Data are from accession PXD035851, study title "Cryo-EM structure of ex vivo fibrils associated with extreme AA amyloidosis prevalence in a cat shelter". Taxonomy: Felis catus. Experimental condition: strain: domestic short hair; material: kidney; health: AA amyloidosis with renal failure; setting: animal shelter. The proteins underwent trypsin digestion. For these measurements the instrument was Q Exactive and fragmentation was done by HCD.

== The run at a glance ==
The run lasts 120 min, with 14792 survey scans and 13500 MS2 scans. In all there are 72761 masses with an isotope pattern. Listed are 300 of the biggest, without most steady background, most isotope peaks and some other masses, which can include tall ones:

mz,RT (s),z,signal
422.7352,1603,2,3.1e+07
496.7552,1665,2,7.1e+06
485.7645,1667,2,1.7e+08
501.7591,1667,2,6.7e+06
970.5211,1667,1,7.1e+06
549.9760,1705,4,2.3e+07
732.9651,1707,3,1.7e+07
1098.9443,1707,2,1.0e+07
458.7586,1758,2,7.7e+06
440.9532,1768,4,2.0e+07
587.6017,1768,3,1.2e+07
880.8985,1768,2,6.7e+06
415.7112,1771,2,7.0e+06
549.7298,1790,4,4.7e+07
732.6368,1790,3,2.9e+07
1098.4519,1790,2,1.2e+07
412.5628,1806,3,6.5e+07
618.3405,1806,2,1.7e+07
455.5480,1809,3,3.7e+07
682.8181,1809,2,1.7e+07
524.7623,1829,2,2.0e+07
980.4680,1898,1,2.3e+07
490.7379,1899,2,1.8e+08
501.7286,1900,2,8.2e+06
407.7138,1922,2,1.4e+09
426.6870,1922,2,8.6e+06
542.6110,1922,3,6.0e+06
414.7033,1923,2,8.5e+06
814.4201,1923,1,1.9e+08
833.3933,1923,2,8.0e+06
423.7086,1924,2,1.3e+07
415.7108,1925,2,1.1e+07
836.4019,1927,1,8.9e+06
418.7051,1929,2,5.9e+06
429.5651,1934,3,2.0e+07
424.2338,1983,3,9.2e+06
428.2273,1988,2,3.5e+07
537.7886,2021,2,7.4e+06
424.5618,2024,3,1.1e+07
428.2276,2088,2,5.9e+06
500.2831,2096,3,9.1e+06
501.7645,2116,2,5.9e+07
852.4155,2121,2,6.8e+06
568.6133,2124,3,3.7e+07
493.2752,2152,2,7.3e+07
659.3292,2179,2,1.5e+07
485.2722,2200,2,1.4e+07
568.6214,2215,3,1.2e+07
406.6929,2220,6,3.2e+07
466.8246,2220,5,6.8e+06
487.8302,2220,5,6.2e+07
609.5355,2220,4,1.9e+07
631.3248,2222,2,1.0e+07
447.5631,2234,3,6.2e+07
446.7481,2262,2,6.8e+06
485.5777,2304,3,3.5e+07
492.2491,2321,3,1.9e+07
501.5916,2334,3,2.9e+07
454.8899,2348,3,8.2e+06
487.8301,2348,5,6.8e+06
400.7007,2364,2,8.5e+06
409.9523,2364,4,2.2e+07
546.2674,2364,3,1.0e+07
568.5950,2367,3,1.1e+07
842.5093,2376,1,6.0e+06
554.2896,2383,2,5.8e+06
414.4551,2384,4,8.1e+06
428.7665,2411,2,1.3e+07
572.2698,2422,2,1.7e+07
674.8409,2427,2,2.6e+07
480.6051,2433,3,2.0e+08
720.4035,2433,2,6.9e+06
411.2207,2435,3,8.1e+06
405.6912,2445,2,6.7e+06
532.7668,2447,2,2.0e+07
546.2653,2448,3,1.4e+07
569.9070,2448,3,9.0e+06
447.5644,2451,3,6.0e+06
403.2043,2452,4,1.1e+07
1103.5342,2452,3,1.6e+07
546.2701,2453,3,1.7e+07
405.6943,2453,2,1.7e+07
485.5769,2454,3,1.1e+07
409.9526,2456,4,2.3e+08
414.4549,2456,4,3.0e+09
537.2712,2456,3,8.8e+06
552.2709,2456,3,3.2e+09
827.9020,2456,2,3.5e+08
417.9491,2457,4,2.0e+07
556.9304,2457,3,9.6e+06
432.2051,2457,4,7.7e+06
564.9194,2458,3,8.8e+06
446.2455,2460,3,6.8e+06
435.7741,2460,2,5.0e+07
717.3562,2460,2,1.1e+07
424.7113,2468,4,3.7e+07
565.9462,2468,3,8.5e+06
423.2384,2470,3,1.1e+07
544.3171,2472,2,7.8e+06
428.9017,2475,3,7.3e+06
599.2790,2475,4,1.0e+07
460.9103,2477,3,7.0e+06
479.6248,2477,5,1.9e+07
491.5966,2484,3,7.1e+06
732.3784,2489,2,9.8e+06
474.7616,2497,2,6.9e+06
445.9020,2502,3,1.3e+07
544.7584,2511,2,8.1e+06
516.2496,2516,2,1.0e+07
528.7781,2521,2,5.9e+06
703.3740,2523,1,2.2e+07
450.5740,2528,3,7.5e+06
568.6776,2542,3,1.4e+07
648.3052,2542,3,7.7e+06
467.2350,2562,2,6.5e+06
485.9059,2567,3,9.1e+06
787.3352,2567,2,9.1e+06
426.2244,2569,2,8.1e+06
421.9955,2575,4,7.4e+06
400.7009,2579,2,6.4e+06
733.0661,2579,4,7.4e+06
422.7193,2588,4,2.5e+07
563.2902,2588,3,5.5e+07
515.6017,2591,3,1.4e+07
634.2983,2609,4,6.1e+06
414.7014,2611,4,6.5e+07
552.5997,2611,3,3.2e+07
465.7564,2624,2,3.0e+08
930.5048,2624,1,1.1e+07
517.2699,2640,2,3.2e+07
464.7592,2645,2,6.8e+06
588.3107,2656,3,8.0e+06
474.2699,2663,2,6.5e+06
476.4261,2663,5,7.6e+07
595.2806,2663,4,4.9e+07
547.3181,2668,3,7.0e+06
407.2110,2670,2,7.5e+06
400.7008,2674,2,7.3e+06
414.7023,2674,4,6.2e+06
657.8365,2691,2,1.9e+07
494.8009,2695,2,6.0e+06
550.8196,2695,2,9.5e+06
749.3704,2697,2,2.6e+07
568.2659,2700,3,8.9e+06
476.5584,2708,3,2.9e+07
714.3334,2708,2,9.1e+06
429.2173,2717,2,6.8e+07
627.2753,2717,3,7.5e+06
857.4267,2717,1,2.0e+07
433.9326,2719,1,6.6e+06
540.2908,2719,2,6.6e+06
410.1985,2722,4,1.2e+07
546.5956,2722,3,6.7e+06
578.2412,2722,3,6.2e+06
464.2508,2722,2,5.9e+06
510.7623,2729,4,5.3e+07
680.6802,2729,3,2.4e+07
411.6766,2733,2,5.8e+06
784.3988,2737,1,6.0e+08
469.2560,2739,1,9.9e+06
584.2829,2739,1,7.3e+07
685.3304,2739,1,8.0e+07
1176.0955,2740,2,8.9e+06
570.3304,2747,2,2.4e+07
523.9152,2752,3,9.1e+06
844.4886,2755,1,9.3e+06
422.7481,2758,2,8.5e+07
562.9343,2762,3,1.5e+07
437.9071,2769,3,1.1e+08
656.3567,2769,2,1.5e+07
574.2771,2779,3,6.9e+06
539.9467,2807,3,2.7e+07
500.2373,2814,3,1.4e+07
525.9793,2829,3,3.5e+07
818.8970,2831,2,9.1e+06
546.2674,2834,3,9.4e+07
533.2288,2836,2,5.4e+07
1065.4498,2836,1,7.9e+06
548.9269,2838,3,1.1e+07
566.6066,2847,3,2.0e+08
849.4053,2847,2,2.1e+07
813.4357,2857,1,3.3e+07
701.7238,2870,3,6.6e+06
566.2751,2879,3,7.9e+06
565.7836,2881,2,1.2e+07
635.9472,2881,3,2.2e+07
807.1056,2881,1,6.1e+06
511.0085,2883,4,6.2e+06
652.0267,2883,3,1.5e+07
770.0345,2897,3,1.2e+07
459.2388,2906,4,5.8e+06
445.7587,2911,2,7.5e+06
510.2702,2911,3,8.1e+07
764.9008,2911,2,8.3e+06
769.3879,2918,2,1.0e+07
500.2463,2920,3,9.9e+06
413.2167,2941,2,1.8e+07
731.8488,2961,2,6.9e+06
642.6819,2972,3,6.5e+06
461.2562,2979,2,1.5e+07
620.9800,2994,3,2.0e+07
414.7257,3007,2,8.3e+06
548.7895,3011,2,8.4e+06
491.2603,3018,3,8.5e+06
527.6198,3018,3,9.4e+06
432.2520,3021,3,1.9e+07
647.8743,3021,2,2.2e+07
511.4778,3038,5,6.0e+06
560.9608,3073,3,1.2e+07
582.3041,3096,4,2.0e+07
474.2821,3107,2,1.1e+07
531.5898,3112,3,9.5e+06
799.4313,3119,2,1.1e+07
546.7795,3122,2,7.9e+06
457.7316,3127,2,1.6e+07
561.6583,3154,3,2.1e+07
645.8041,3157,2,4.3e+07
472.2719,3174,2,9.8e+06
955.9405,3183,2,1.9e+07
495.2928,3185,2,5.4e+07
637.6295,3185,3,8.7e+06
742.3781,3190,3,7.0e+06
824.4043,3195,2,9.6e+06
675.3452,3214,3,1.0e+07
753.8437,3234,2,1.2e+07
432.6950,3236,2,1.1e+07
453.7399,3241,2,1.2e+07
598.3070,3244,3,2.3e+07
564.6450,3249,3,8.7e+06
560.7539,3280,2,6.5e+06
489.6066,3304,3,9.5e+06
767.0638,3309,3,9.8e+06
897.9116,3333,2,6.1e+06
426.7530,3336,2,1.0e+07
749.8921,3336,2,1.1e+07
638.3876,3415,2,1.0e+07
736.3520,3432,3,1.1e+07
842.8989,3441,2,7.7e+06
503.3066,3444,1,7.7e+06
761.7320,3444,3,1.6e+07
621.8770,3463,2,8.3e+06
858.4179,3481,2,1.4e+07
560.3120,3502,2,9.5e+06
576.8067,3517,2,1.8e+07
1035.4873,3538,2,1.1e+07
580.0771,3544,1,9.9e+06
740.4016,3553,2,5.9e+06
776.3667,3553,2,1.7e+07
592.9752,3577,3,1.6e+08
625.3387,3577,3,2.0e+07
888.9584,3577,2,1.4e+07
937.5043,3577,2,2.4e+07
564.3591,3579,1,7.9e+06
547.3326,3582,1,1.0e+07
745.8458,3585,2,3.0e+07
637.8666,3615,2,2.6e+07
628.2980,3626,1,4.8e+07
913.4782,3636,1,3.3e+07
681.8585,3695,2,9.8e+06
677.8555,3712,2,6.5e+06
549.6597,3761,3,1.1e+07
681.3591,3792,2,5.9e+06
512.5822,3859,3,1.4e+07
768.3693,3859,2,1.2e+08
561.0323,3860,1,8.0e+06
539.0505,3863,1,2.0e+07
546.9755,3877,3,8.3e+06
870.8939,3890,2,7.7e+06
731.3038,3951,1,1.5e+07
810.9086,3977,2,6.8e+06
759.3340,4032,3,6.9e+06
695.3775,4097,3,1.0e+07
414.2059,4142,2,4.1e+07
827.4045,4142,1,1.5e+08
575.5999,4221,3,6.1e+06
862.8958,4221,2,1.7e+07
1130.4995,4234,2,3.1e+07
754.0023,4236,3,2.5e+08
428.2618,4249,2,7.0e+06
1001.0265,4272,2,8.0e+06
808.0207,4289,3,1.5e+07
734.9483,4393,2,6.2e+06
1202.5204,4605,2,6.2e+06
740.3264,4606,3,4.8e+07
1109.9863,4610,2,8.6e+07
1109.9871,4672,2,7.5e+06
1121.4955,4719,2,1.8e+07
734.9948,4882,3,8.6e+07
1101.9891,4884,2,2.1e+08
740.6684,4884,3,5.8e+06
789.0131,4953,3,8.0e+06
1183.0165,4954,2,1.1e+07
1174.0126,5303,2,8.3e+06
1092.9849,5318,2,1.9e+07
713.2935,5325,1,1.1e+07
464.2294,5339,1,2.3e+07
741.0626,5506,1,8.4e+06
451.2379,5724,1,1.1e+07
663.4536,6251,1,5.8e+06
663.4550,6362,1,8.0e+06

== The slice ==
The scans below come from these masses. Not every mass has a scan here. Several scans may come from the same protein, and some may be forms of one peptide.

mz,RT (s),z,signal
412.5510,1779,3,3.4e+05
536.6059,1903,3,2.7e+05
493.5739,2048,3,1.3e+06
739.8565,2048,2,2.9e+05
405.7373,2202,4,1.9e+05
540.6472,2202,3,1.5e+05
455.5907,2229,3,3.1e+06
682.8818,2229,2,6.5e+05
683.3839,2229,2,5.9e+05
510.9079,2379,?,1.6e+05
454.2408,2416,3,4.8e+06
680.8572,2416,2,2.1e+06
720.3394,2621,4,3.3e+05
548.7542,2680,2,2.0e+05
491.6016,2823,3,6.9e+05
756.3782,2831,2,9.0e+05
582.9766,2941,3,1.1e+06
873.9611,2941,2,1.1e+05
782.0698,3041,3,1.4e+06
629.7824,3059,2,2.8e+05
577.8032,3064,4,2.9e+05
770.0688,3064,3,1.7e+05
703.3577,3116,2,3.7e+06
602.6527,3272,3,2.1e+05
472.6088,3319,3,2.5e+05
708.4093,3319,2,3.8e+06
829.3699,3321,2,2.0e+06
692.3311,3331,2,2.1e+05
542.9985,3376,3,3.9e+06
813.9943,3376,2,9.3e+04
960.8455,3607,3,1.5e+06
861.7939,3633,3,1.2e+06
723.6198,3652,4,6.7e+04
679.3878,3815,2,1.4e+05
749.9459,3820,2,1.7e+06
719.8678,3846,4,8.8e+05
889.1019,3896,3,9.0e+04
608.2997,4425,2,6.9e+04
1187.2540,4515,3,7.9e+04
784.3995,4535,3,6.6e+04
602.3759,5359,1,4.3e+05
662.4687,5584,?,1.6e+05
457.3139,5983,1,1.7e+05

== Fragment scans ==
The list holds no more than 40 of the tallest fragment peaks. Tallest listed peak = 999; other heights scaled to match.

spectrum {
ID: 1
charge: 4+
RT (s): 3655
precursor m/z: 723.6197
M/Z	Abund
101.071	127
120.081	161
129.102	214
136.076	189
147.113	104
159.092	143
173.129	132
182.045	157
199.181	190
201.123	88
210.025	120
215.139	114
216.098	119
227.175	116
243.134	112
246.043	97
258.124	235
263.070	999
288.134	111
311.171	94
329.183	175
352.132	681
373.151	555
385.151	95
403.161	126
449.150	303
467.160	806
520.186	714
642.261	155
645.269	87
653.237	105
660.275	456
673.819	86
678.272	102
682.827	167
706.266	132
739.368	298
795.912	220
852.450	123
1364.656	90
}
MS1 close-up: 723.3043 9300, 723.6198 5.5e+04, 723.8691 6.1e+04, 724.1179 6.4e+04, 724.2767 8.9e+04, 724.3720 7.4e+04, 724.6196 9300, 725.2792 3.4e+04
Peptide: ISQLTNM(ox)GPTELLIEMEDWKGDKVK 90%
Source protein: Fibrinogen beta chain (FGB, A0ABI7Z0Z5)
Assignments:
101.071	imm Q
129.102	y1-18
147.113	y1
159.092	imm W
173.129	a2
201.123	b2
311.171	b3-18
329.183	b3
673.819	y11-18^2
682.827	y11^2
739.368	y12^2
795.912	y13^2
852.450	y14^2
1364.656	y11

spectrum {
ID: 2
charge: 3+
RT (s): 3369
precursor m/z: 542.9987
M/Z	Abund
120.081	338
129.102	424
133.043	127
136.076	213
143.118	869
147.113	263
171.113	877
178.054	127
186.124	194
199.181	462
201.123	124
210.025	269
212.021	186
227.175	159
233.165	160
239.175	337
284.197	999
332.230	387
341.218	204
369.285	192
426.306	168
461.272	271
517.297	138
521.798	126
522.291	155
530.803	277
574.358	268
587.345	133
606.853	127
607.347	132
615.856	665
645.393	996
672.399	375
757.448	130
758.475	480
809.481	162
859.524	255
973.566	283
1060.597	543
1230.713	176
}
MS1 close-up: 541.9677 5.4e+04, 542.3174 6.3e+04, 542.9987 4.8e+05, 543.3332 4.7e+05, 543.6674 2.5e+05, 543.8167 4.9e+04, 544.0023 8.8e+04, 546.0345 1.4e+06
Peptide: LGLLGLSNTIALEGKK 99%
Source protein: Ketoreductase domain-containing protein (HSD17B4, A0ABI7YHU8)
Assignments:
129.102	y1-18
143.118	a2
147.113	y1
171.113	b2
186.124	int GK
199.181	int LL-28
201.123	int LS
227.175	int LL
284.197	b3
332.230	y3
341.218	int GLLG
461.272	y4
521.798	y10-18^2
522.291	y10-17^2
530.803	y10^2
574.358	y5
587.345	y11^2
606.853	y12-18^2
607.347	y12-17^2
615.856	y12^2
645.393	y6
672.399	y13^2
757.448	y15^2
758.475	y7
859.524	y8
973.566	y9
1060.597	y10
1230.713	y12

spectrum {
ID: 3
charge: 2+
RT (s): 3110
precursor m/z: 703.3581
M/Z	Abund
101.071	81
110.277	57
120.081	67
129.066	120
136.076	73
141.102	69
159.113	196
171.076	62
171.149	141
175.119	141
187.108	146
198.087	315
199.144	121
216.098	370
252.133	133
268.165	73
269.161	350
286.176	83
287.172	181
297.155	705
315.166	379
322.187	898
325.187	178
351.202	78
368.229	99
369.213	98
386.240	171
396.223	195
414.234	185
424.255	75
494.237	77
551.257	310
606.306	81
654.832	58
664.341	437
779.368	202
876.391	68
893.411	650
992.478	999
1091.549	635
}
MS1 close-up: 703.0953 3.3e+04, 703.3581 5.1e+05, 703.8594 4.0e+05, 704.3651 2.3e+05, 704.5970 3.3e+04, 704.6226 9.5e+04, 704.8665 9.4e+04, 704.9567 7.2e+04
Peptide: GASVVVNDLGGDFR 99%
Source protein: Ketoreductase domain-containing protein (HSD17B4, A0ABI7YHU8)
Assignments:
101.071	a2
120.081	imm F
129.066	b2
159.113	int SV-28
171.149	int VV-28
175.119	y1
187.108	int SV
198.087	b3-18
199.144	int VV
216.098	b3
268.165	int SVV-18
286.176	int SVV
287.172	a4
297.155	b4-18
315.166	b4
322.187	y2
386.240	a5
396.223	b5-18
414.234	b5
494.237	y4
551.257	y5
664.341	y6
779.368	y7
876.391	y8-17
893.411	y8
992.478	y9
1091.549	y10

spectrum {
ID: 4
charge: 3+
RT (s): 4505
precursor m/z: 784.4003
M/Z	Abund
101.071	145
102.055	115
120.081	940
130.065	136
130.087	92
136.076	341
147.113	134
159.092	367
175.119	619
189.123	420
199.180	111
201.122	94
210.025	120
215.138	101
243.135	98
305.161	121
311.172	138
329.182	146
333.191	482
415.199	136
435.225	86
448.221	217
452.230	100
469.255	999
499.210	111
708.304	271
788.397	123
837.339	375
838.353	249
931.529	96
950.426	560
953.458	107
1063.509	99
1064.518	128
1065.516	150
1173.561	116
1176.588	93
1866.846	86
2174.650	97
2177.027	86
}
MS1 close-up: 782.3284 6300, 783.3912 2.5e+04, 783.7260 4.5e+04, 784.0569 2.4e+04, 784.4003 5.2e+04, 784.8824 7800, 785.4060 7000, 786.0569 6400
Peptide: ISQLTNMGPTELLIEMEDWK isolated at M+3 90%
Source protein: Fibrinogen beta chain (FGB, A0ABI7Z0Z5)
Assignments:
101.071	imm Q
102.055	imm E
130.087	y1-17
147.113	y1
159.092	imm W
201.122	b2
311.172	b3-18
329.182	b3
333.191	y2
448.221	y3
708.304	y5
788.397	b7
837.339	y6
950.426	y7
1063.509	y8
1064.518	y8 iso1
1065.516	y18-18^2
1176.588	y9

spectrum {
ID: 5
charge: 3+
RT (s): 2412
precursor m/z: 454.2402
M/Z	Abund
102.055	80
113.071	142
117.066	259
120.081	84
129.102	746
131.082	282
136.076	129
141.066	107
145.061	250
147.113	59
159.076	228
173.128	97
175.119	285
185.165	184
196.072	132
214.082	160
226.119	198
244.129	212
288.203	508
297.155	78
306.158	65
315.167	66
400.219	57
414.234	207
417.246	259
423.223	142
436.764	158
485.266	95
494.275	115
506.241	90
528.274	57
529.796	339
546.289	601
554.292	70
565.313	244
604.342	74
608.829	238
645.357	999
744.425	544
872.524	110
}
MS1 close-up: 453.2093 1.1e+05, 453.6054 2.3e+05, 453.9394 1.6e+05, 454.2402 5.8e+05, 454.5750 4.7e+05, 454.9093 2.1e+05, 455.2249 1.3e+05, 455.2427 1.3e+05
Peptide: GSSAADKVVEEIR 99%
Source protein: Ketoreductase domain-containing protein (HSD17B4, A0ABI7YHU8)
Assignments:
102.055	imm E
117.066	a2
131.082	int SA-28
141.066	int SA-18
145.061	b2
159.076	int SA
175.119	y1
214.082	b3-18
244.129	int DK
288.203	y2
315.167	int ADK
400.219	y3-17
414.234	int ADKV
417.246	y3
436.764	y7^2
494.275	y8^2
528.274	y4-18
529.796	y9^2
546.289	y4
565.313	y10^2
608.829	y11^2
645.357	y5
744.425	y6
872.524	y7

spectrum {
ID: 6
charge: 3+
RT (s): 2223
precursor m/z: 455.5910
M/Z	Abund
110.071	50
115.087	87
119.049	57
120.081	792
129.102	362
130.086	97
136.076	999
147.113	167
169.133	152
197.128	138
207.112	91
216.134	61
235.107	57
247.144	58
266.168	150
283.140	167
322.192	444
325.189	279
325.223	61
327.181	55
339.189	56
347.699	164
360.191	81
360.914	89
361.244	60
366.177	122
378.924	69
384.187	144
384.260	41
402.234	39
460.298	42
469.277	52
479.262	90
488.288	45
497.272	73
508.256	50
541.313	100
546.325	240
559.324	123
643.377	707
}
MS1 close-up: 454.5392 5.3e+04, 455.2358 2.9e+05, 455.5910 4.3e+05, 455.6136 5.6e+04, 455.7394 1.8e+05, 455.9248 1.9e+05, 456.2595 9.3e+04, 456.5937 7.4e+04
Peptide: FSKPVYPGQTIK 99%
Source protein: Ketoreductase domain-containing protein (HSD17B4, A0ABI7YHU8)
Assignments:
120.081	imm F
129.102	y1-18
130.086	y1-17
136.076	imm Y
147.113	y1
169.133	int PV-28
197.128	int PV
207.112	a2
216.134	int SK
235.107	b2
283.140	int PGQ
322.192	y6^2
325.223	int KPV
360.191	int PVY
361.244	y3
384.187	int PGQT
488.288	int KPVY
497.272	int PGQTI
541.313	b5-18
546.325	y5
559.324	b5
643.377	y6

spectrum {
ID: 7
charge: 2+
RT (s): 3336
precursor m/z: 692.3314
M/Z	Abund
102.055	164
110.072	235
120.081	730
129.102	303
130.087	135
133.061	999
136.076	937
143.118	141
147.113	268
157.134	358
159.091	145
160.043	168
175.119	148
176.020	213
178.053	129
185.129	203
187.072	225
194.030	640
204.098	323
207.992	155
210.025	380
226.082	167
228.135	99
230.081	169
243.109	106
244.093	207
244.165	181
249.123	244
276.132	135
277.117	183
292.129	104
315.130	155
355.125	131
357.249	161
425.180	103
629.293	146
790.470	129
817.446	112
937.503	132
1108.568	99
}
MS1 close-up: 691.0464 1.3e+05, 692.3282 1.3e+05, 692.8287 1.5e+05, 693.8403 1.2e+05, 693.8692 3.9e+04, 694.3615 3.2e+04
Peptide: ALYGGFTVQNEAN 55%
Source protein: Fibrinogen beta chain (FGB, A0ABI7Z0Z5), if the peptide is right
Assignments:
102.055	imm E
120.081	imm F
133.061	y1
136.076	imm Y
157.134	a2
185.129	b2
187.072	y2-17
204.098	y2
226.082	int NE-18
228.135	int VQ
243.109	int QN
244.093	int NE
249.123	int FT
315.130	y3-18
425.180	int YGGF

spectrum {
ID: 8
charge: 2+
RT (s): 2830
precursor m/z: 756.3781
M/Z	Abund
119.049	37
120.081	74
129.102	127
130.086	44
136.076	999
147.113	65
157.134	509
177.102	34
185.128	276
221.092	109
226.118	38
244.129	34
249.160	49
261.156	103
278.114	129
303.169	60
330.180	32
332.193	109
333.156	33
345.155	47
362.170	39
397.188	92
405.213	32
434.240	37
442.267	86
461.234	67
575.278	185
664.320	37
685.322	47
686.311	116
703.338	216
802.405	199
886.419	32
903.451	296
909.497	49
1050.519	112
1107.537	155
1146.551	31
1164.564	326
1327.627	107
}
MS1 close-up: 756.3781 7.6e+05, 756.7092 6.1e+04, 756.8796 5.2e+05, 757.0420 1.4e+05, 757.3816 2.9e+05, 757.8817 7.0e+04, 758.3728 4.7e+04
Peptide: ALYGGFTVQNEANK 99%
Source protein: Fibrinogen beta chain (FGB, A0ABI7Z0Z5)
Assignments:
120.081	imm F
129.102	y1-18
130.086	y1-17
136.076	imm Y
147.113	y1
157.134	a2
185.128	b2
221.092	int YG
244.129	y2-17
261.156	y2
278.114	int YGG
330.180	b3-18
332.193	y3
405.213	b4
461.234	y4
575.278	y5
664.320	y12^2
685.322	y6-18
686.311	y6-17
703.338	y6
802.405	y7
886.419	y8-17
903.451	y8
1050.519	y9
1107.537	y10
1146.551	y11-18
1164.564	y11
1327.627	y12

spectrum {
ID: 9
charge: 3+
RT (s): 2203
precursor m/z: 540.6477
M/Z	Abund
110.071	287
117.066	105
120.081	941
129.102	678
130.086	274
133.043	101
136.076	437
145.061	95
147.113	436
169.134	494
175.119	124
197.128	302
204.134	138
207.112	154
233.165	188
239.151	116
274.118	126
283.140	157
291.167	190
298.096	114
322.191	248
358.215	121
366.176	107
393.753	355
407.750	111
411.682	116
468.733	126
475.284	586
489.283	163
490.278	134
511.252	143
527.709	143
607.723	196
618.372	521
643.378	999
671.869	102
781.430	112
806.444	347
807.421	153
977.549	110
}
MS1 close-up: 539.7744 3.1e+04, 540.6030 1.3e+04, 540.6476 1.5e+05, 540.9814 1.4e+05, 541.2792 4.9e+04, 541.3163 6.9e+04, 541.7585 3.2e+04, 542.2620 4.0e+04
Compared with scan 6, the neutral mass is about 255.17 Da heavier. Shared peaks include that scan's y1, y6 and y6^2. Moved by the same mass: scan 6's b2 to 490.278 (b4 here).
Peptide: VRFSKPVYPGQTIK 90%
Source protein: Ketoreductase domain-containing protein (HSD17B4, A0ABI7YHU8)
Assignments:
120.081	b2-17^2
129.102	y1-18
130.086	y1-17
136.076	imm Y
147.113	y1
169.134	int PV-28
197.128	int PV
239.151	b2-17
283.140	int PGQ
322.191	y6^2
358.215	b6^2
407.750	b7^2
489.283	b8^2
490.278	b4
618.372	b5
643.378	y6
671.869	b12-18^2
806.444	y7
977.549	b8

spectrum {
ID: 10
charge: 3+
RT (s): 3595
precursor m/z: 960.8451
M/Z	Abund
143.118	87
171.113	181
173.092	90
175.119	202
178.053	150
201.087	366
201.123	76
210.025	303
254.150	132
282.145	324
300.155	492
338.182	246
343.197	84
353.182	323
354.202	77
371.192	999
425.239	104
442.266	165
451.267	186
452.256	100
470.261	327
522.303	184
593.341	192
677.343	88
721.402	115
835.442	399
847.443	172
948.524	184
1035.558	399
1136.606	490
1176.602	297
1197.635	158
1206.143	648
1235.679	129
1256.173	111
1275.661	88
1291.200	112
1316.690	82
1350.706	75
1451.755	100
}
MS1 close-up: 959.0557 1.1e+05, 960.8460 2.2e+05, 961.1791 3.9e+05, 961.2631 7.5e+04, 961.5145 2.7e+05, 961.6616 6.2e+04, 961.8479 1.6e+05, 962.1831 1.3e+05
Peptide: EAVAVPNRPPDAVLTDVTSLNQAALYR 99%
Source protein: a variant or close relative of Ketoreductase domain-containing protein (HSD17B4, A0ABI7YHU8)
Assignments:
143.118	int AV-28
171.113	int AV
173.092	a2
175.119	y1
201.087	b2
201.123	int VT
282.145	b3-18
300.155	b3
338.182	y2
343.197	a4
353.182	b4-18
371.192	b4
442.266	a5
451.267	y3
470.261	b5
522.303	y4
593.341	y5
721.402	y6
835.442	y7
948.524	y8
1035.558	y9
1136.606	y10
1197.635	y22-17^2
1206.143	y22^2
1235.679	y11
1291.200	y24^2
1316.690	b13
1350.706	y12
1451.755	y13

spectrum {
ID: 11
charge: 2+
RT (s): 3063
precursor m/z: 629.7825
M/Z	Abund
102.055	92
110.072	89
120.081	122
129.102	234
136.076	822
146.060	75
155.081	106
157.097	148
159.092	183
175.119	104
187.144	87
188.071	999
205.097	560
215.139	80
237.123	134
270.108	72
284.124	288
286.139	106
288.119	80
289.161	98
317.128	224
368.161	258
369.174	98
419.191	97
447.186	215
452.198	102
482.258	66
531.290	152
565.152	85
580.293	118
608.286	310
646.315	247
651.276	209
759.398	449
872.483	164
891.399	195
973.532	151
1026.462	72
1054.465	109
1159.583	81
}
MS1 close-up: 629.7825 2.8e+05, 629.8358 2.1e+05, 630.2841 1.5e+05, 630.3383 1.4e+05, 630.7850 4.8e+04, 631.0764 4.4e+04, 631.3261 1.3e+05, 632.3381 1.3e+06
Peptide: KYC(cam)GVPGEYW 80%
Source protein: Fibrinogen beta chain (FGB, A0ABI7Z0Z5), if the peptide is right
Assignments:
102.055	imm E
136.076	imm Y
159.092	imm W
205.097	y1
284.124	int PGE
317.128	int C(cam)GV
368.161	y2
447.186	int PGEY
452.198	b3
580.293	a5
608.286	b5
651.276	y5
891.399	b8
1054.465	b9

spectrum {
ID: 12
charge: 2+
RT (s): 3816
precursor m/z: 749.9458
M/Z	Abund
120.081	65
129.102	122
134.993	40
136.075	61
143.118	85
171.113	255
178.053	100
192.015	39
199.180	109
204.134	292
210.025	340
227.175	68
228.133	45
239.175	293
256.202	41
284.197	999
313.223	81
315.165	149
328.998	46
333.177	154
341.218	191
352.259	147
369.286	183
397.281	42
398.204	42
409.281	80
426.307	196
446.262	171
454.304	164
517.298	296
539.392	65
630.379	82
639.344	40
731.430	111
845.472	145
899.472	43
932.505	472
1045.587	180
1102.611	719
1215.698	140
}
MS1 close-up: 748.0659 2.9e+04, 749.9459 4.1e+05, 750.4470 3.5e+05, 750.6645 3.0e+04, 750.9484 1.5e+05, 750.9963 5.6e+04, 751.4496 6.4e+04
Against scan 2, the neutral mass is about 128.10 Da lighter. Shared peaks include that scan's b2 and b3. Moved by the same mass: that scan's y3 to 204.134 (y2 here), y4 to 333.177 (y3 here), y5 to 446.262 (y4 here), y6 to 517.298 (y5 here), y7 to 630.379 (y6 here).
Peptide: LGLLGLSNTIALEGK 99%
Source protein: Ketoreductase domain-containing protein (HSD17B4, A0ABI7YHU8)
Assignments:
129.102	y1-18
143.118	a2
171.113	b2
199.180	int LL-28
204.134	y2
227.175	int LL
256.202	a3
284.197	b3
315.165	y3-18
333.177	y3
341.218	int GLLG
369.286	a4
397.281	b4
426.307	a5
446.262	y4
454.304	b5
517.298	y5
630.379	y6
731.430	y7
845.472	y8
932.505	y9
1045.587	y10
1102.611	y11
1215.698	y12

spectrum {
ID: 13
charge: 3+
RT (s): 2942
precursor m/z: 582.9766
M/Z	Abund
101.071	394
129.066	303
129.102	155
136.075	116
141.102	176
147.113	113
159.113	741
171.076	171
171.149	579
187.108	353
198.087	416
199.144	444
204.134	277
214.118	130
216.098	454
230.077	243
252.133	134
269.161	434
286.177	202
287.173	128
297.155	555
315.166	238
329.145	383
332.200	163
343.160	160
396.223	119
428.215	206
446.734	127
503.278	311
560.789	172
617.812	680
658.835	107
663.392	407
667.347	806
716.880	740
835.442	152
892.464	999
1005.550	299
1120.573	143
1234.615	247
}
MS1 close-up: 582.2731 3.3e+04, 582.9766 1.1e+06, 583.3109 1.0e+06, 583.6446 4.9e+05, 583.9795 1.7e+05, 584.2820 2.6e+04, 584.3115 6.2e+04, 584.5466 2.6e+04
Compared with scan 3, the neutral mass is about 341.21 Da heavier. Recurring here: scan 3's b2, b3 and b4. Shifted by that mass: that scan's y2 to 663.392 (y6 here), y4 to 835.442 (y8 here), y5 to 892.464 (y9 here), y6 to 1005.550 (y10 here), y7 to 1120.573 (y11 here).
Peptide: GASVVVNDLGGDFRGVGK 99%
Source protein: Ketoreductase domain-containing protein (HSD17B4, A0ABI7YHU8)
Assignments:
101.071	a2
129.066	b2
129.102	y1-18
147.113	y1
171.149	int VV-28
187.108	y2-17
198.087	b3-18
199.144	int VV
204.134	y2
214.118	int VN
216.098	b3
230.077	int ND
286.177	y3-17
287.173	a4
297.155	b4-18
315.166	b4
329.145	int VND
332.200	y6^2
343.160	int NDL
396.223	b5-18
428.215	int VVND
446.734	y9^2
503.278	y10^2
560.789	y11^2
617.812	y12^2
658.835	y13-17^2
663.392	y6
667.347	y13^2
716.880	y14^2
835.442	y8
892.464	y9
1005.550	y10
1120.573	y11
1234.615	y12

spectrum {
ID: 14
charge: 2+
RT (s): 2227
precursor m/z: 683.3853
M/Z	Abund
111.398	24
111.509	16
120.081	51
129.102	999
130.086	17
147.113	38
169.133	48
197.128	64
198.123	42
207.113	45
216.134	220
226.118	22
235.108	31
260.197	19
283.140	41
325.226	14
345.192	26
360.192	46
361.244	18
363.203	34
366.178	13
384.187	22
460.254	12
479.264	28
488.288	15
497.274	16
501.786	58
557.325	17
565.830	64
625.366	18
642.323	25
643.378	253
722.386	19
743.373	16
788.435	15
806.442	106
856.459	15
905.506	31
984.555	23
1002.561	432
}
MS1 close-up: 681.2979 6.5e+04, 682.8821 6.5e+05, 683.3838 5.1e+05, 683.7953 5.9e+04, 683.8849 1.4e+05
Peptide: FSKPVYPGQTIK isolated at M+1 99%
Source protein: Ketoreductase domain-containing protein (HSD17B4, A0ABI7YHU8)
Assignments:
120.081	imm F
129.102	y1-18
130.086	y1-17
147.113	y1
169.133	int PV-28
197.128	int PV
198.123	int SK-18
207.113	a2
216.134	int SK
235.108	b2
260.197	y2
283.140	int PGQ
325.226	int KPV
345.192	b3-18
360.192	int PVY
361.244	y3
363.203	b3
384.187	int PGQT
460.254	b4
488.288	int KPVY
497.274	int PGQTI
501.786	y9^2
565.830	y10^2
625.366	y6-18
642.323	int PVYPGQ
643.378	y6
722.386	b6
788.435	y7-18
806.442	y7
905.506	y8
984.555	y9-18
1002.561	y9

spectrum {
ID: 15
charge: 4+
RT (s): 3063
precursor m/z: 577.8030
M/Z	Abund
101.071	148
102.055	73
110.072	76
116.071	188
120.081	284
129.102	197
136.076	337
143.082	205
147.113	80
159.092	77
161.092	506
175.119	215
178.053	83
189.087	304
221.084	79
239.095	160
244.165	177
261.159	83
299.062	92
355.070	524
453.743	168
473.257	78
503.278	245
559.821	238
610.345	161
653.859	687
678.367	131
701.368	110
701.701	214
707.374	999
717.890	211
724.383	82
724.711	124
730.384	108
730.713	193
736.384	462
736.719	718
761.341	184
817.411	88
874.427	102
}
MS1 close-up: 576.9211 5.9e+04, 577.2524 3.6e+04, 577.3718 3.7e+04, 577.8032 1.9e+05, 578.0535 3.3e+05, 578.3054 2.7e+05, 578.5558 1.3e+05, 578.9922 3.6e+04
Peptide: TSSAREELQSTLVFEEIGRR 99%
Source protein: Ketoreductase domain-containing protein (HSD17B4, A0ABI7YHU8)
Assignments:
101.071	imm Q
102.055	imm E
120.081	imm F
161.092	a2
175.119	y1
189.087	b2
453.743	y7^2
503.278	y8^2
559.821	y9^2
610.345	y10^2
653.859	y11^2
678.367	y17^3
707.374	y18^3
717.890	y12^2
736.384	y19^3
736.719	y19^3 iso1
761.341	b7
874.427	b8

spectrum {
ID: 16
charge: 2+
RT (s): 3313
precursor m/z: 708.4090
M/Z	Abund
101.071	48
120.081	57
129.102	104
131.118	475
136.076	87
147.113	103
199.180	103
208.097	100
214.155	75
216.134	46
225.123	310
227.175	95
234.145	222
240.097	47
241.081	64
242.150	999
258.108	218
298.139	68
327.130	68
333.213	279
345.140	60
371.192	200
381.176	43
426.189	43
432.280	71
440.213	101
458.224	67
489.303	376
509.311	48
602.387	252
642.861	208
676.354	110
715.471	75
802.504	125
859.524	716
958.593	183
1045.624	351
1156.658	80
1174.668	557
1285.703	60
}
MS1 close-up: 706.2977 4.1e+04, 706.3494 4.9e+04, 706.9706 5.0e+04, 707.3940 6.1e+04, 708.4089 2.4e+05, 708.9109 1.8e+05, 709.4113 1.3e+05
Peptide: IQESVGSIIGVVSK 99%
Source protein: Ketoreductase domain-containing protein (HSD17B4, A0ABI7YHU8)
Assignments:
101.071	imm Q
129.102	y1-18
147.113	y1
199.180	int II-28
214.155	a2
216.134	y2-18
225.123	b2-17
227.175	int II
234.145	y2
240.097	int QE-18
242.150	b2
258.108	int QE
327.130	int QES-18
333.213	y3
345.140	int QES
371.192	b3
432.280	y4
440.213	b4-18
458.224	b4
489.303	y5
602.387	y6
642.861	y13-18^2
715.471	y7
802.504	y8
859.524	y9
958.593	y10
1045.624	y11
1156.658	y12-18
1174.668	y12
1285.703	y13-17

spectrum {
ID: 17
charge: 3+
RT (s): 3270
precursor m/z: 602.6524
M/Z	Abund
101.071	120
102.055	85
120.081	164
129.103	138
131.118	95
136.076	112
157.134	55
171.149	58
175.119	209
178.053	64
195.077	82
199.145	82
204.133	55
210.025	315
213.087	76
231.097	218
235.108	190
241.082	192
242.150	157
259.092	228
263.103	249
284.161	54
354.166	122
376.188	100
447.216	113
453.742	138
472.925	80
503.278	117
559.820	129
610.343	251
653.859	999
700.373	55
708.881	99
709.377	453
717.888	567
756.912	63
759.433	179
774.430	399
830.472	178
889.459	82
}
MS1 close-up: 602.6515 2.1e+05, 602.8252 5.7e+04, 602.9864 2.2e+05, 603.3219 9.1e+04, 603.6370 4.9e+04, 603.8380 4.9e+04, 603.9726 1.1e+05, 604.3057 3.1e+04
Compared with scan 15, the neutral mass is about 502.25 Da lighter. Recurring here: that scan's y1, y7^2, y8^2, y9^2, y10^2, y11^2 and y12^2. Shifted by that mass: that scan's b7 to 259.092 (b2 here).
Peptide: EELQSTLVFEEIGRR 99%
Source protein: Ketoreductase domain-containing protein (HSD17B4, A0ABI7YHU8)
Assignments:
101.071	imm Q
102.055	a1
120.081	imm F
175.119	y1
231.097	a2
241.082	b2-18
242.150	int LQ
259.092	b2
354.166	b3-18
376.188	int VFE
453.742	y7^2
503.278	y8^2
559.820	y9^2
610.343	y10^2
653.859	y11^2
708.881	y12-18^2
709.377	y12-17^2
717.888	y12^2
774.430	y13^2
889.459	y7-17

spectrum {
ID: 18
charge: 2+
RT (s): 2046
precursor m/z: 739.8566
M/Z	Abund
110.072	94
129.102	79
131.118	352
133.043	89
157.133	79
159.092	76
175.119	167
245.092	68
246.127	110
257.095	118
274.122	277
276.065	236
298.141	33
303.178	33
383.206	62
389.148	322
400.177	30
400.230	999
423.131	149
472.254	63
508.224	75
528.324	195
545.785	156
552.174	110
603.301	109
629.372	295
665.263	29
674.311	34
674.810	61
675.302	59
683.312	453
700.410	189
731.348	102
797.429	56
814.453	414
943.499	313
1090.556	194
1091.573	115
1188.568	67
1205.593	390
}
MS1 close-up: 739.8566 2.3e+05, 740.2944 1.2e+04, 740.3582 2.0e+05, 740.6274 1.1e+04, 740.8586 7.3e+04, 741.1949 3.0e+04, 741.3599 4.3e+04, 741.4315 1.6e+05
Peptide: IC(cam)DFENATKPQR 99%
Source protein: Ketoreductase domain-containing protein (HSD17B4, A0ABI7YHU8)
Assignments:
133.043	imm C(cam)
175.119	y1
246.127	a2
274.122	b2
276.065	int C(cam)D
303.178	y2
383.206	y3-17
389.148	b3
400.230	y3
423.131	int C(cam)DF
472.254	y8^2
528.324	y4
545.785	y9^2
552.174	int C(cam)DFE
603.301	y10^2
629.372	y5
665.263	b5
674.311	y11-18^2
683.312	y11^2
700.410	y6
731.348	prec-17^2
797.429	y7-17
814.453	y7
943.499	y8
1090.556	y9
1188.568	y10-17
1205.593	y10

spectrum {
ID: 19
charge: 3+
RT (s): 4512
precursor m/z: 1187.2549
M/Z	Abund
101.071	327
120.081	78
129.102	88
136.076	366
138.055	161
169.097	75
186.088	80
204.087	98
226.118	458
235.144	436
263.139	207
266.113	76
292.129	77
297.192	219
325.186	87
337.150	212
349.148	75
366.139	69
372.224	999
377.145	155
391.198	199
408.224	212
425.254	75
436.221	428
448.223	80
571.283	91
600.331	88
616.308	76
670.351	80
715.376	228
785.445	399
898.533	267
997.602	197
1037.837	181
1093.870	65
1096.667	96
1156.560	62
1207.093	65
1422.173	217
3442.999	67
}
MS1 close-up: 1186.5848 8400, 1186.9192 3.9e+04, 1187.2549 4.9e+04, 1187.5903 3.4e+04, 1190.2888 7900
Peptide: VYQGPAVGSADTTFTLSDEDFMEVVLGKLDPQK isolated at M+2 90%
Source protein: Ketoreductase domain-containing protein (HSD17B4, A0ABI7YHU8)
Assignments:
101.071	imm Q
120.081	imm F
129.102	y1-18
136.076	imm Y
169.097	int PA
186.088	int QG
226.118	int PQ
235.144	a2
263.139	b2
292.129	int YQ
325.186	int GPAV
349.148	int YQG
372.224	y3
391.198	b3
448.223	b4
600.331	y5
616.308	b6
715.376	b7
785.445	y7
898.533	y8
997.602	y9
1096.667	y10
1422.173	y26^2

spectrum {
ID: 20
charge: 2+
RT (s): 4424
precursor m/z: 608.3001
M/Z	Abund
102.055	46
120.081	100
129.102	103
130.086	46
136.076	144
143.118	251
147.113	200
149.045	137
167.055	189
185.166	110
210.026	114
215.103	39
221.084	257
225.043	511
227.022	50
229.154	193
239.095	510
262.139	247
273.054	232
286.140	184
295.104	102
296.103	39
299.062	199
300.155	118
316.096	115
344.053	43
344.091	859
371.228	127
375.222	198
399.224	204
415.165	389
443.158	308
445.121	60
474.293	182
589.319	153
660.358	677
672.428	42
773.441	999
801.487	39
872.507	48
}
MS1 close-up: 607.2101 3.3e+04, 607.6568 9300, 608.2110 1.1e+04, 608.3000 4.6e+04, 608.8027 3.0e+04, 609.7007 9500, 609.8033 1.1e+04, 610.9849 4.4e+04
Peptide: C(pyrocam)EAVIADVLDK 75%
Source protein: Ketoreductase domain-containing protein (HSD17B4, A0ABI7YHU8), if the peptide is right
Assignments:
102.055	imm E
129.102	y1-18
130.086	y1-17
147.113	y1
215.103	int DV
262.139	y2
273.054	b2
286.140	int ADV
300.155	int EAV
316.096	a3
344.091	b3
375.222	y3
399.224	int VIAD
415.165	a4
443.158	b4
474.293	y4
589.319	y5
660.358	y6
773.441	y7
872.507	y8

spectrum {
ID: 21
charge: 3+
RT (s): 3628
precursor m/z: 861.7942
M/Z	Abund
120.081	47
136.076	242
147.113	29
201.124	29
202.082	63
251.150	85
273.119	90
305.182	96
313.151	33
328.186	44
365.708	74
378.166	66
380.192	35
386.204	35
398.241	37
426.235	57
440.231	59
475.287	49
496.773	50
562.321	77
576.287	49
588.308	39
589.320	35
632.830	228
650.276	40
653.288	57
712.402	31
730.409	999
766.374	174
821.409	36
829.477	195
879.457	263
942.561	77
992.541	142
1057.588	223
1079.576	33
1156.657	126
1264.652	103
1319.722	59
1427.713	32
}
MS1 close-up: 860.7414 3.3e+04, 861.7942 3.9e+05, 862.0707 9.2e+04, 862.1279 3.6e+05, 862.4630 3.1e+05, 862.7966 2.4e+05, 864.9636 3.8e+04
Peptide: IHETGDIIISNAYVDLVPASGISAK 99%
Source protein: Ketoreductase domain-containing protein (HSD17B4, A0ABI7YHU8)
Assignments:
136.076	imm Y
147.113	y1
201.124	y2-17
202.082	int SN
251.150	b2
273.119	int SNA
305.182	y3
313.151	int PASG
328.186	int VDL
365.708	y8^2
378.166	int YVD
380.192	b3
386.204	int ISNA
426.235	int PASGI
440.231	b8^2
475.287	y5
496.773	b9^2
562.321	y6
588.308	b11-18^2
632.830	b12^2
653.288	b6
712.402	y8-18
730.409	y8
766.374	b7
821.409	b15^2
829.477	y9
879.457	b8
942.561	y10
992.541	b9
1057.588	y11
1079.576	b10
1156.657	y12
1264.652	b12
1319.722	y13
1427.713	b13

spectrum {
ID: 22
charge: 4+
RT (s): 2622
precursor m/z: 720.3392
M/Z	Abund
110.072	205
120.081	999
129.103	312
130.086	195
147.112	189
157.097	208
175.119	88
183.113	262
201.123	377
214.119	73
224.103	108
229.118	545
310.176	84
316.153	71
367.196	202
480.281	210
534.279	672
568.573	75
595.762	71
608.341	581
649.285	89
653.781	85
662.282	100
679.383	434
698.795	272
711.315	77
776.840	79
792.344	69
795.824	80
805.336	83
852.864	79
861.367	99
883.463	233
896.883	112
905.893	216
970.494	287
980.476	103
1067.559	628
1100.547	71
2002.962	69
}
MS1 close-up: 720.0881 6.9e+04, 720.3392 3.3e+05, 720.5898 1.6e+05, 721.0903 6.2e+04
Peptide: IDSDGGVSTN(deam)HTSHAASTAPSGFAGAIGYK isolated at M+1 90%
Source protein: Ketoreductase domain-containing protein (HSD17B4, A0ABI7YHU8)
Assignments:
110.072	imm H
120.081	imm F
129.103	y1-18
130.086	y1-17
147.112	y1
157.097	int GV
201.123	a2
214.119	int GGV
229.118	b2
310.176	y2
316.153	b3
367.196	y3
480.281	y4
534.279	y11^2
608.341	y6
679.383	y7
861.367	b18-18^2
883.463	y9
896.883	b19-18^2
905.893	b19^2
970.494	y10
1067.559	y11

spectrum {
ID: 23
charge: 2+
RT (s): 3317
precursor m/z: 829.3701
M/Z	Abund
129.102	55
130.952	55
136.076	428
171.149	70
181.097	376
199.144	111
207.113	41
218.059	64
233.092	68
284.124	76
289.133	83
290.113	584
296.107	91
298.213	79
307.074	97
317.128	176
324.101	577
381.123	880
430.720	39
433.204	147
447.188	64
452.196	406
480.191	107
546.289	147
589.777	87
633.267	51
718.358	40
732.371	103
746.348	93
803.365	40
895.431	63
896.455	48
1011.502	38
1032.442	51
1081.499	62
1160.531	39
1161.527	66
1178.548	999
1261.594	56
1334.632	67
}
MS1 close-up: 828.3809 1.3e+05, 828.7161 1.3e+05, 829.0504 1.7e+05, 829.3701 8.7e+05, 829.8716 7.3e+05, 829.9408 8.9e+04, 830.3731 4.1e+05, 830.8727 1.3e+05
Peptide: YC(cam)GVPGEYWLGNDK 99%
Source protein: Fibrinogen beta chain (FGB, A0ABI7Z0Z5)
Assignments:
129.102	y1-18
136.076	imm Y
218.059	int C(cam)G
284.124	int PGE
296.107	a2
317.128	int C(cam)GV
324.101	b2
381.123	b3
433.204	y4
447.188	int PGEY
452.196	a4
480.191	b4
546.289	y5
589.777	y10^2
633.267	int PGEYW
732.371	y6
746.348	int PGEYWL
895.431	y7
1081.499	y9
1160.531	y10-18
1161.527	y10-17
1178.548	y10
1334.632	y12

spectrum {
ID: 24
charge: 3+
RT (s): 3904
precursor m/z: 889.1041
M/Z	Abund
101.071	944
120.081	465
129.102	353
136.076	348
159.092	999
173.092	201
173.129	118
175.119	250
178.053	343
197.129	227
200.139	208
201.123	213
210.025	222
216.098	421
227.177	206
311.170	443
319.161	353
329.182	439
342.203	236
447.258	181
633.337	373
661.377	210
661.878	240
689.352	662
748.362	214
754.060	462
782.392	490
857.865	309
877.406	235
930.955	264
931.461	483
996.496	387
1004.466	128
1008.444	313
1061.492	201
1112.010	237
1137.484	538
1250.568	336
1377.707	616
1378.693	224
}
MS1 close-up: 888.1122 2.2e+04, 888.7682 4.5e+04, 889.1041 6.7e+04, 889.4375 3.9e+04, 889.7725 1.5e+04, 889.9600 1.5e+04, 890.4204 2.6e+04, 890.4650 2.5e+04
Peptide: ISQLTNM(ox)GPTELLIEMEDWKGDK isolated at M+1 98%
Source protein: Fibrinogen beta chain (FGB, A0ABI7Z0Z5)
Assignments:
101.071	imm Q
129.102	y1-18
159.092	imm W
173.129	a2
201.123	b2
311.170	b3-18
319.161	y3
329.182	b3
447.258	y4
633.337	y5
748.362	y6
877.406	y7
930.955	y16^2
931.461	y16^2 iso1
1004.466	y17^2
1008.444	y8
1061.492	y18^2
1112.010	y19^2
1137.484	y9
1250.568	y10

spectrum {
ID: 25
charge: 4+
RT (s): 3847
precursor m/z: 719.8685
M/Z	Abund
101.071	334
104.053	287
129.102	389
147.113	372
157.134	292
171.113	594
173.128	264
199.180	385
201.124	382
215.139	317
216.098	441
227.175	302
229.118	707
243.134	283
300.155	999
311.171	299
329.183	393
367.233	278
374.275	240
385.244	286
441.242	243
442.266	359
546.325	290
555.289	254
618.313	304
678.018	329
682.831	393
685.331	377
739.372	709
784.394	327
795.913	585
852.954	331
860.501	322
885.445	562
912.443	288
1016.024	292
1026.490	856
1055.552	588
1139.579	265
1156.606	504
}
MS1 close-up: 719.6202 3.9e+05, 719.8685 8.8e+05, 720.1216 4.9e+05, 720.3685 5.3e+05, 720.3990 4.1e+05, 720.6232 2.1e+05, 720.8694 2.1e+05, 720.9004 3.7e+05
Peptide: ISQLTNMGPTELLIEMEDWKGDKVK isolated at M+1 50%; else ISQLTN(deam)MGPTELLIEMEDWKGDKVK 45%
Deamidation and a 13C precursor both add about 1 Da.
Source protein: Fibrinogen beta chain (FGB, A0ABI7Z0Z5)
Assignments, taking the likeliest candidate:
101.071	imm Q
104.053	imm M
129.102	y1-18
147.113	y1
173.128	a2
201.124	b2
311.171	b3-18
329.183	b3
374.275	y3
442.266	b4
546.325	y5
618.313	y10^2
682.831	y11^2
739.372	y12^2
795.913	y13^2
860.501	y7
1016.024	y17^2
1026.490	b10-17

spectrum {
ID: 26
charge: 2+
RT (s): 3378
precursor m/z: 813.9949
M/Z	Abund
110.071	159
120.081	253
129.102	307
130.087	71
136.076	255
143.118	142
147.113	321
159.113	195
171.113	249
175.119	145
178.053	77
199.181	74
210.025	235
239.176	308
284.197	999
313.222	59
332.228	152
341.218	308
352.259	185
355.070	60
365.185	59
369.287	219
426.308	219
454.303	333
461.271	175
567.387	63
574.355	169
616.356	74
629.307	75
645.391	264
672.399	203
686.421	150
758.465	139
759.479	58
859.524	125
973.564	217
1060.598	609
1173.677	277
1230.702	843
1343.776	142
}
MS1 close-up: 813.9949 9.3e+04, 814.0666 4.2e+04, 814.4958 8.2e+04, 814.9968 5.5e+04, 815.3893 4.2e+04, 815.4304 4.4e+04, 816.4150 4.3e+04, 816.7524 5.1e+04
The same neutral mass as scan 2, in a different charge state and at about the same time. Shared peaks include that scan's y4, y5, y6, y8, y9, y10, y12 and y13^2.
Peptide: LGLLGLSNTIALEGKK 99%
Source protein: Ketoreductase domain-containing protein (HSD17B4, A0ABI7YHU8)
Assignments:
129.102	y1-18
130.087	y1-17
143.118	a2
147.113	y1
171.113	b2
284.197	b3
332.228	y3
341.218	int GLLG
426.308	a5
454.303	b5
461.271	y4
567.387	b6
574.355	y5
645.391	y6
672.399	y13^2
859.524	y8
973.564	y9
1060.598	y10
1173.677	y11
1230.702	y12
1343.776	y13

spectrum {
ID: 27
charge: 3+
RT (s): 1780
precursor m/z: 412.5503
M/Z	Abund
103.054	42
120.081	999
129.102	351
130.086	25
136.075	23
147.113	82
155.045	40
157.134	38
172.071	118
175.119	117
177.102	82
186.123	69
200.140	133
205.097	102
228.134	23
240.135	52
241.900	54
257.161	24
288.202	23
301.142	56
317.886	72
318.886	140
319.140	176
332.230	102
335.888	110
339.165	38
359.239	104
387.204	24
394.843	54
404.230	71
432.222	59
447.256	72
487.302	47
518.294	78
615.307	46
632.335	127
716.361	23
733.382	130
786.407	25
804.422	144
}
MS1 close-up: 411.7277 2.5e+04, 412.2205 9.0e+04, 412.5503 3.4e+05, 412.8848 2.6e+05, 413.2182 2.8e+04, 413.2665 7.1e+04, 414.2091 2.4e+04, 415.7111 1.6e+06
Peptide: FGNIATNADGKK 99%
Source protein: Fibrinogen beta chain (FGB, A0ABI7Z0Z5)
Assignments:
120.081	imm F
129.102	y1-18
130.086	y1-17
147.113	y1
172.071	int GN
177.102	a2
186.123	int GK
200.140	int NI-28
205.097	b2
228.134	int NI
319.140	b3
332.230	y3
404.230	a4
432.222	b4
447.256	y4
518.294	y5
615.307	y6-17
632.335	y6
716.361	y7-17
733.382	y7
786.407	y8-18
804.422	y8

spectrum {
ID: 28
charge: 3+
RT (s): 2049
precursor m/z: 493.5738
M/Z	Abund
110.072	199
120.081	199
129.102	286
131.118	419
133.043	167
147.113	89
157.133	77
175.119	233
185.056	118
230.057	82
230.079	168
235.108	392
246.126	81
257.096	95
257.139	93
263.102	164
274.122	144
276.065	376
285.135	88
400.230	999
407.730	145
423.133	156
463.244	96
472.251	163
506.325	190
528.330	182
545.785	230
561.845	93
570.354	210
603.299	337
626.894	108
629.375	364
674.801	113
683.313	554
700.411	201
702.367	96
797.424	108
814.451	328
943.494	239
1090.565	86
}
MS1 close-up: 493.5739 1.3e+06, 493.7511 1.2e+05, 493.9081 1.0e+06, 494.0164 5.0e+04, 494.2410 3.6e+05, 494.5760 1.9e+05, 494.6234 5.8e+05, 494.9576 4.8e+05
The same neutral mass as scan 18, in a different charge state and at about the same time. Recurring here: scan 18's y6, y7, y8, y8^2, y9, y9^2, y10^2 and y11^2.
Peptide: IC(cam)DFENATKPQR 99%
Source protein: Ketoreductase domain-containing protein (HSD17B4, A0ABI7YHU8)
Assignments:
120.081	imm F
133.043	imm C(cam)
175.119	y1
235.108	int DF-28
246.126	a2
263.102	int DF
274.122	b2
276.065	int C(cam)D
400.230	y3
407.730	y7^2
423.133	int C(cam)DF
463.244	y8-18^2
472.251	y8^2
528.330	y4
545.785	y9^2
603.299	y10^2
629.375	y5
674.801	y11-17^2
683.313	y11^2
700.411	y6
797.424	y7-17
814.451	y7
943.494	y8
1090.565	y9

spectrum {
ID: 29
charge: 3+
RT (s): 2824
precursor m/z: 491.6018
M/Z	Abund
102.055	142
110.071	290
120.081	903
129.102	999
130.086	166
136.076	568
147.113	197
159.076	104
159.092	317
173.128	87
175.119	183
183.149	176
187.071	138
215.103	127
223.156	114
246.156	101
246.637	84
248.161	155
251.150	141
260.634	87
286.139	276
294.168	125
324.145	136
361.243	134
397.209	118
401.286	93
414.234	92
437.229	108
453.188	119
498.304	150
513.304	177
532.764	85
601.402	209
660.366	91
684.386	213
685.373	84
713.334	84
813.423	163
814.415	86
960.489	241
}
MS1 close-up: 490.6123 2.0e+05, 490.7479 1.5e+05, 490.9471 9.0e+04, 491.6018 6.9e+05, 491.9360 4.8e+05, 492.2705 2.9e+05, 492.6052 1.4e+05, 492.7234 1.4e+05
Peptide: KVDAVFEWHITK 99%
Source protein: Ketoreductase domain-containing protein (HSD17B4, A0ABI7YHU8)
Assignments:
102.055	imm E
110.071	imm H
120.081	imm F
129.102	y1-18
130.086	y1-17
147.113	y1
159.076	int DA-28
159.092	imm W
187.071	int DA
215.103	int VD
223.156	int HI-28
248.161	y2
251.150	int HI
286.139	int VDA
324.145	int WH
361.243	y3
397.209	b4-17
414.234	b4
437.229	int WHI
453.188	int EWH
498.304	y4
513.304	b5
660.366	b6
684.386	y5
813.423	y6
960.489	y7

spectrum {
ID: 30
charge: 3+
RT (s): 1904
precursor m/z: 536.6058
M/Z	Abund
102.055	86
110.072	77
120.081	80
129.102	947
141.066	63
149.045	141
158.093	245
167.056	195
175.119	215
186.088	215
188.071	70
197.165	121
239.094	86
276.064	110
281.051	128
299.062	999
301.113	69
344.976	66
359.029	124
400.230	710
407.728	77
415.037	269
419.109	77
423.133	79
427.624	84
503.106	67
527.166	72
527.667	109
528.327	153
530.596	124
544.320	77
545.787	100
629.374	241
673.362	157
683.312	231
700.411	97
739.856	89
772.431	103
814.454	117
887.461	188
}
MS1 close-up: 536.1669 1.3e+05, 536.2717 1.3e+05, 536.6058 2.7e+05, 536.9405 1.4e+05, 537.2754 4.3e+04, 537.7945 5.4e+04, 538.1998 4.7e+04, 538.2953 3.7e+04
Peptide: KIC(cam)DFENATKPQR isolated at M+1 99%
Source protein: Ketoreductase domain-containing protein (HSD17B4, A0ABI7YHU8)
Assignments:
102.055	imm E
120.081	imm F
158.093	y1-17
175.119	y1
400.230	y3
407.728	y7^2
423.133	int C(cam)DF
528.327	y4
530.596	prec-17^3
545.787	y9^2
629.374	y5
683.312	y11^2
700.411	y6
739.856	y12^2
814.454	y7

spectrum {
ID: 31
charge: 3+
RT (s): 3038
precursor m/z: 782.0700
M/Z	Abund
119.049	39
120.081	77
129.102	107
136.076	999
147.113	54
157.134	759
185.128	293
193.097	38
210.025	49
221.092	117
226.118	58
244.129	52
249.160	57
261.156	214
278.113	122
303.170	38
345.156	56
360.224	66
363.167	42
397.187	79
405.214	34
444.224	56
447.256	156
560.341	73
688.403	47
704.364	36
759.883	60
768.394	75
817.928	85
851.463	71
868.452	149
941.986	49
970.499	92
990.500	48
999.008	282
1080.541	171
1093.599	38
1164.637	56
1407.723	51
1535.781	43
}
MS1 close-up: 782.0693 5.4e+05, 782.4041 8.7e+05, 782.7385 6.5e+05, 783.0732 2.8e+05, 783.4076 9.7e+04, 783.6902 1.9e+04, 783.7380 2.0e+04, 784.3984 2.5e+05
Relative to scan 8, this peptide measures about 832.45 Da heavier. Recurring here: scan 8's b2, b4, y1 and y2. Shifted by that mass, divided by the ion's charge: that scan's y3 to 1164.637 (y10 here), y5 to 1407.723 (y12 here), y6 to 1535.781 (y13 here), y12^2 to 1080.541 (y19^2 here).
Peptide: ALYGGFTVQNEANKYQLSVNK 99%
Source protein: Fibrinogen beta chain (FGB, A0ABI7Z0Z5)
Assignments:
120.081	imm F
129.102	y1-18
136.076	imm Y
147.113	y1
157.134	a2
185.128	b2
193.097	int YG-28
221.092	int YG
244.129	y2-17
261.156	y2
278.113	int YGG
360.224	y3
363.167	int GGFT
405.214	b4
444.224	b5-18
447.256	y4
560.341	y5
688.403	y6
704.364	y12^2
759.883	y13-17^2
768.394	y13^2
817.928	y14^2
851.463	y7
868.452	y15^2
941.986	y16^2
970.499	y17^2
990.500	y18-17^2
999.008	y18^2
1080.541	y19^2
1093.599	y9
1164.637	y10
1407.723	y12
1535.781	y13

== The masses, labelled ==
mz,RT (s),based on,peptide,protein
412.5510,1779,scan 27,FGNIATNADGKK,FGB
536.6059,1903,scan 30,KIC(cam)DFENATKPQR isolated at M+1,HSD17B4
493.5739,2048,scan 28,IC(cam)DFENATKPQR,HSD17B4
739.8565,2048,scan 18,IC(cam)DFENATKPQR,HSD17B4
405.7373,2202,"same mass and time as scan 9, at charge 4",VRFSKPVYPGQTIK,HSD17B4
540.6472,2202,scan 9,VRFSKPVYPGQTIK,HSD17B4
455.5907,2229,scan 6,FSKPVYPGQTIK,HSD17B4
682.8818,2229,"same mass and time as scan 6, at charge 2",FSKPVYPGQTIK,HSD17B4
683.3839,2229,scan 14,FSKPVYPGQTIK isolated at M+1,HSD17B4
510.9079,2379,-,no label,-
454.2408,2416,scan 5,GSSAADKVVEEIR,HSD17B4
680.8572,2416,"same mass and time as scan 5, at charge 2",GSSAADKVVEEIR,HSD17B4
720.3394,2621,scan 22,IDSDGGVSTN(deam)HTSHAASTAPSGFAGAIGYK isolated at M+1,HSD17B4
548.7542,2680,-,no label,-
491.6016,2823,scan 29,KVDAVFEWHITK,HSD17B4
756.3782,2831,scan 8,ALYGGFTVQNEANK,FGB
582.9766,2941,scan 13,GASVVVNDLGGDFRGVGK,HSD17B4
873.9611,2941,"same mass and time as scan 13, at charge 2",GASVVVNDLGGDFRGVGK,HSD17B4
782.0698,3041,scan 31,ALYGGFTVQNEANKYQLSVNK,FGB
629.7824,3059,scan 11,KYC(cam)GVPGEYW (uncertain),"FGB, if the peptide is right"
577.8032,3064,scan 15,TSSAREELQSTLVFEEIGRR,HSD17B4
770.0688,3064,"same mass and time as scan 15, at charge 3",TSSAREELQSTLVFEEIGRR,HSD17B4
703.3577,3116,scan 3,GASVVVNDLGGDFR,HSD17B4
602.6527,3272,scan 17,EELQSTLVFEEIGRR,HSD17B4
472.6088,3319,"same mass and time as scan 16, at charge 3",IQESVGSIIGVVSK,HSD17B4
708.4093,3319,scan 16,IQESVGSIIGVVSK,HSD17B4
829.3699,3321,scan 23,YC(cam)GVPGEYWLGNDK,FGB
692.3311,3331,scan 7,ALYGGFTVQNEAN (uncertain),"FGB, if the peptide is right"
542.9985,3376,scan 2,LGLLGLSNTIALEGKK,HSD17B4
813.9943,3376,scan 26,LGLLGLSNTIALEGKK,HSD17B4
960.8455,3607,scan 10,EAVAVPNRPPDAVLTDVTSLNQAALYR,a variant or close relative of HSD17B4
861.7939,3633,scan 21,IHETGDIIISNAYVDLVPASGISAK,HSD17B4
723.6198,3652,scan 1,ISQLTNM(ox)GPTELLIEMEDWKGDKVK,FGB
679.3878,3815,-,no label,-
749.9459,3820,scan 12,LGLLGLSNTIALEGK,HSD17B4
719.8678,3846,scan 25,ISQLTNMGPTELLIEMEDWKGDKVK isolated at M+1 (uncertain),FGB
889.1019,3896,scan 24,ISQLTNM(ox)GPTELLIEMEDWKGDK isolated at M+1,FGB
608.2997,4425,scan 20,C(pyrocam)EAVIADVLDK (uncertain),"HSD17B4, if the peptide is right"
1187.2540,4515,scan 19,VYQGPAVGSADTTFTLSDEDFMEVVLGKLDPQK isolated at M+2,HSD17B4
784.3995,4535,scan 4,ISQLTNMGPTELLIEMEDWK isolated at M+3,FGB
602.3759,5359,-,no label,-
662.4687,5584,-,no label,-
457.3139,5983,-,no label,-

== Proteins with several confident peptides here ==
- Scans 1, 4, 8, 23, 24, 25, 27 and 31: 7 peptides of Fibrinogen beta chain (FGB, A0ABI7Z0Z5). These scans cover residues 343-414 of its 531 residues. Scans 7 and 11 may belong here too.
- Scans 2, 3, 5, 6, 9, 10, 12, 13, 14, 15, 16, 17, 18, 19, 21, 22, 26, 28, 29 and 30: 17 peptides of Ketoreductase domain-containing protein (HSD17B4, A0ABI7YHU8) or of its close relatives. Scan 20 may belong here too.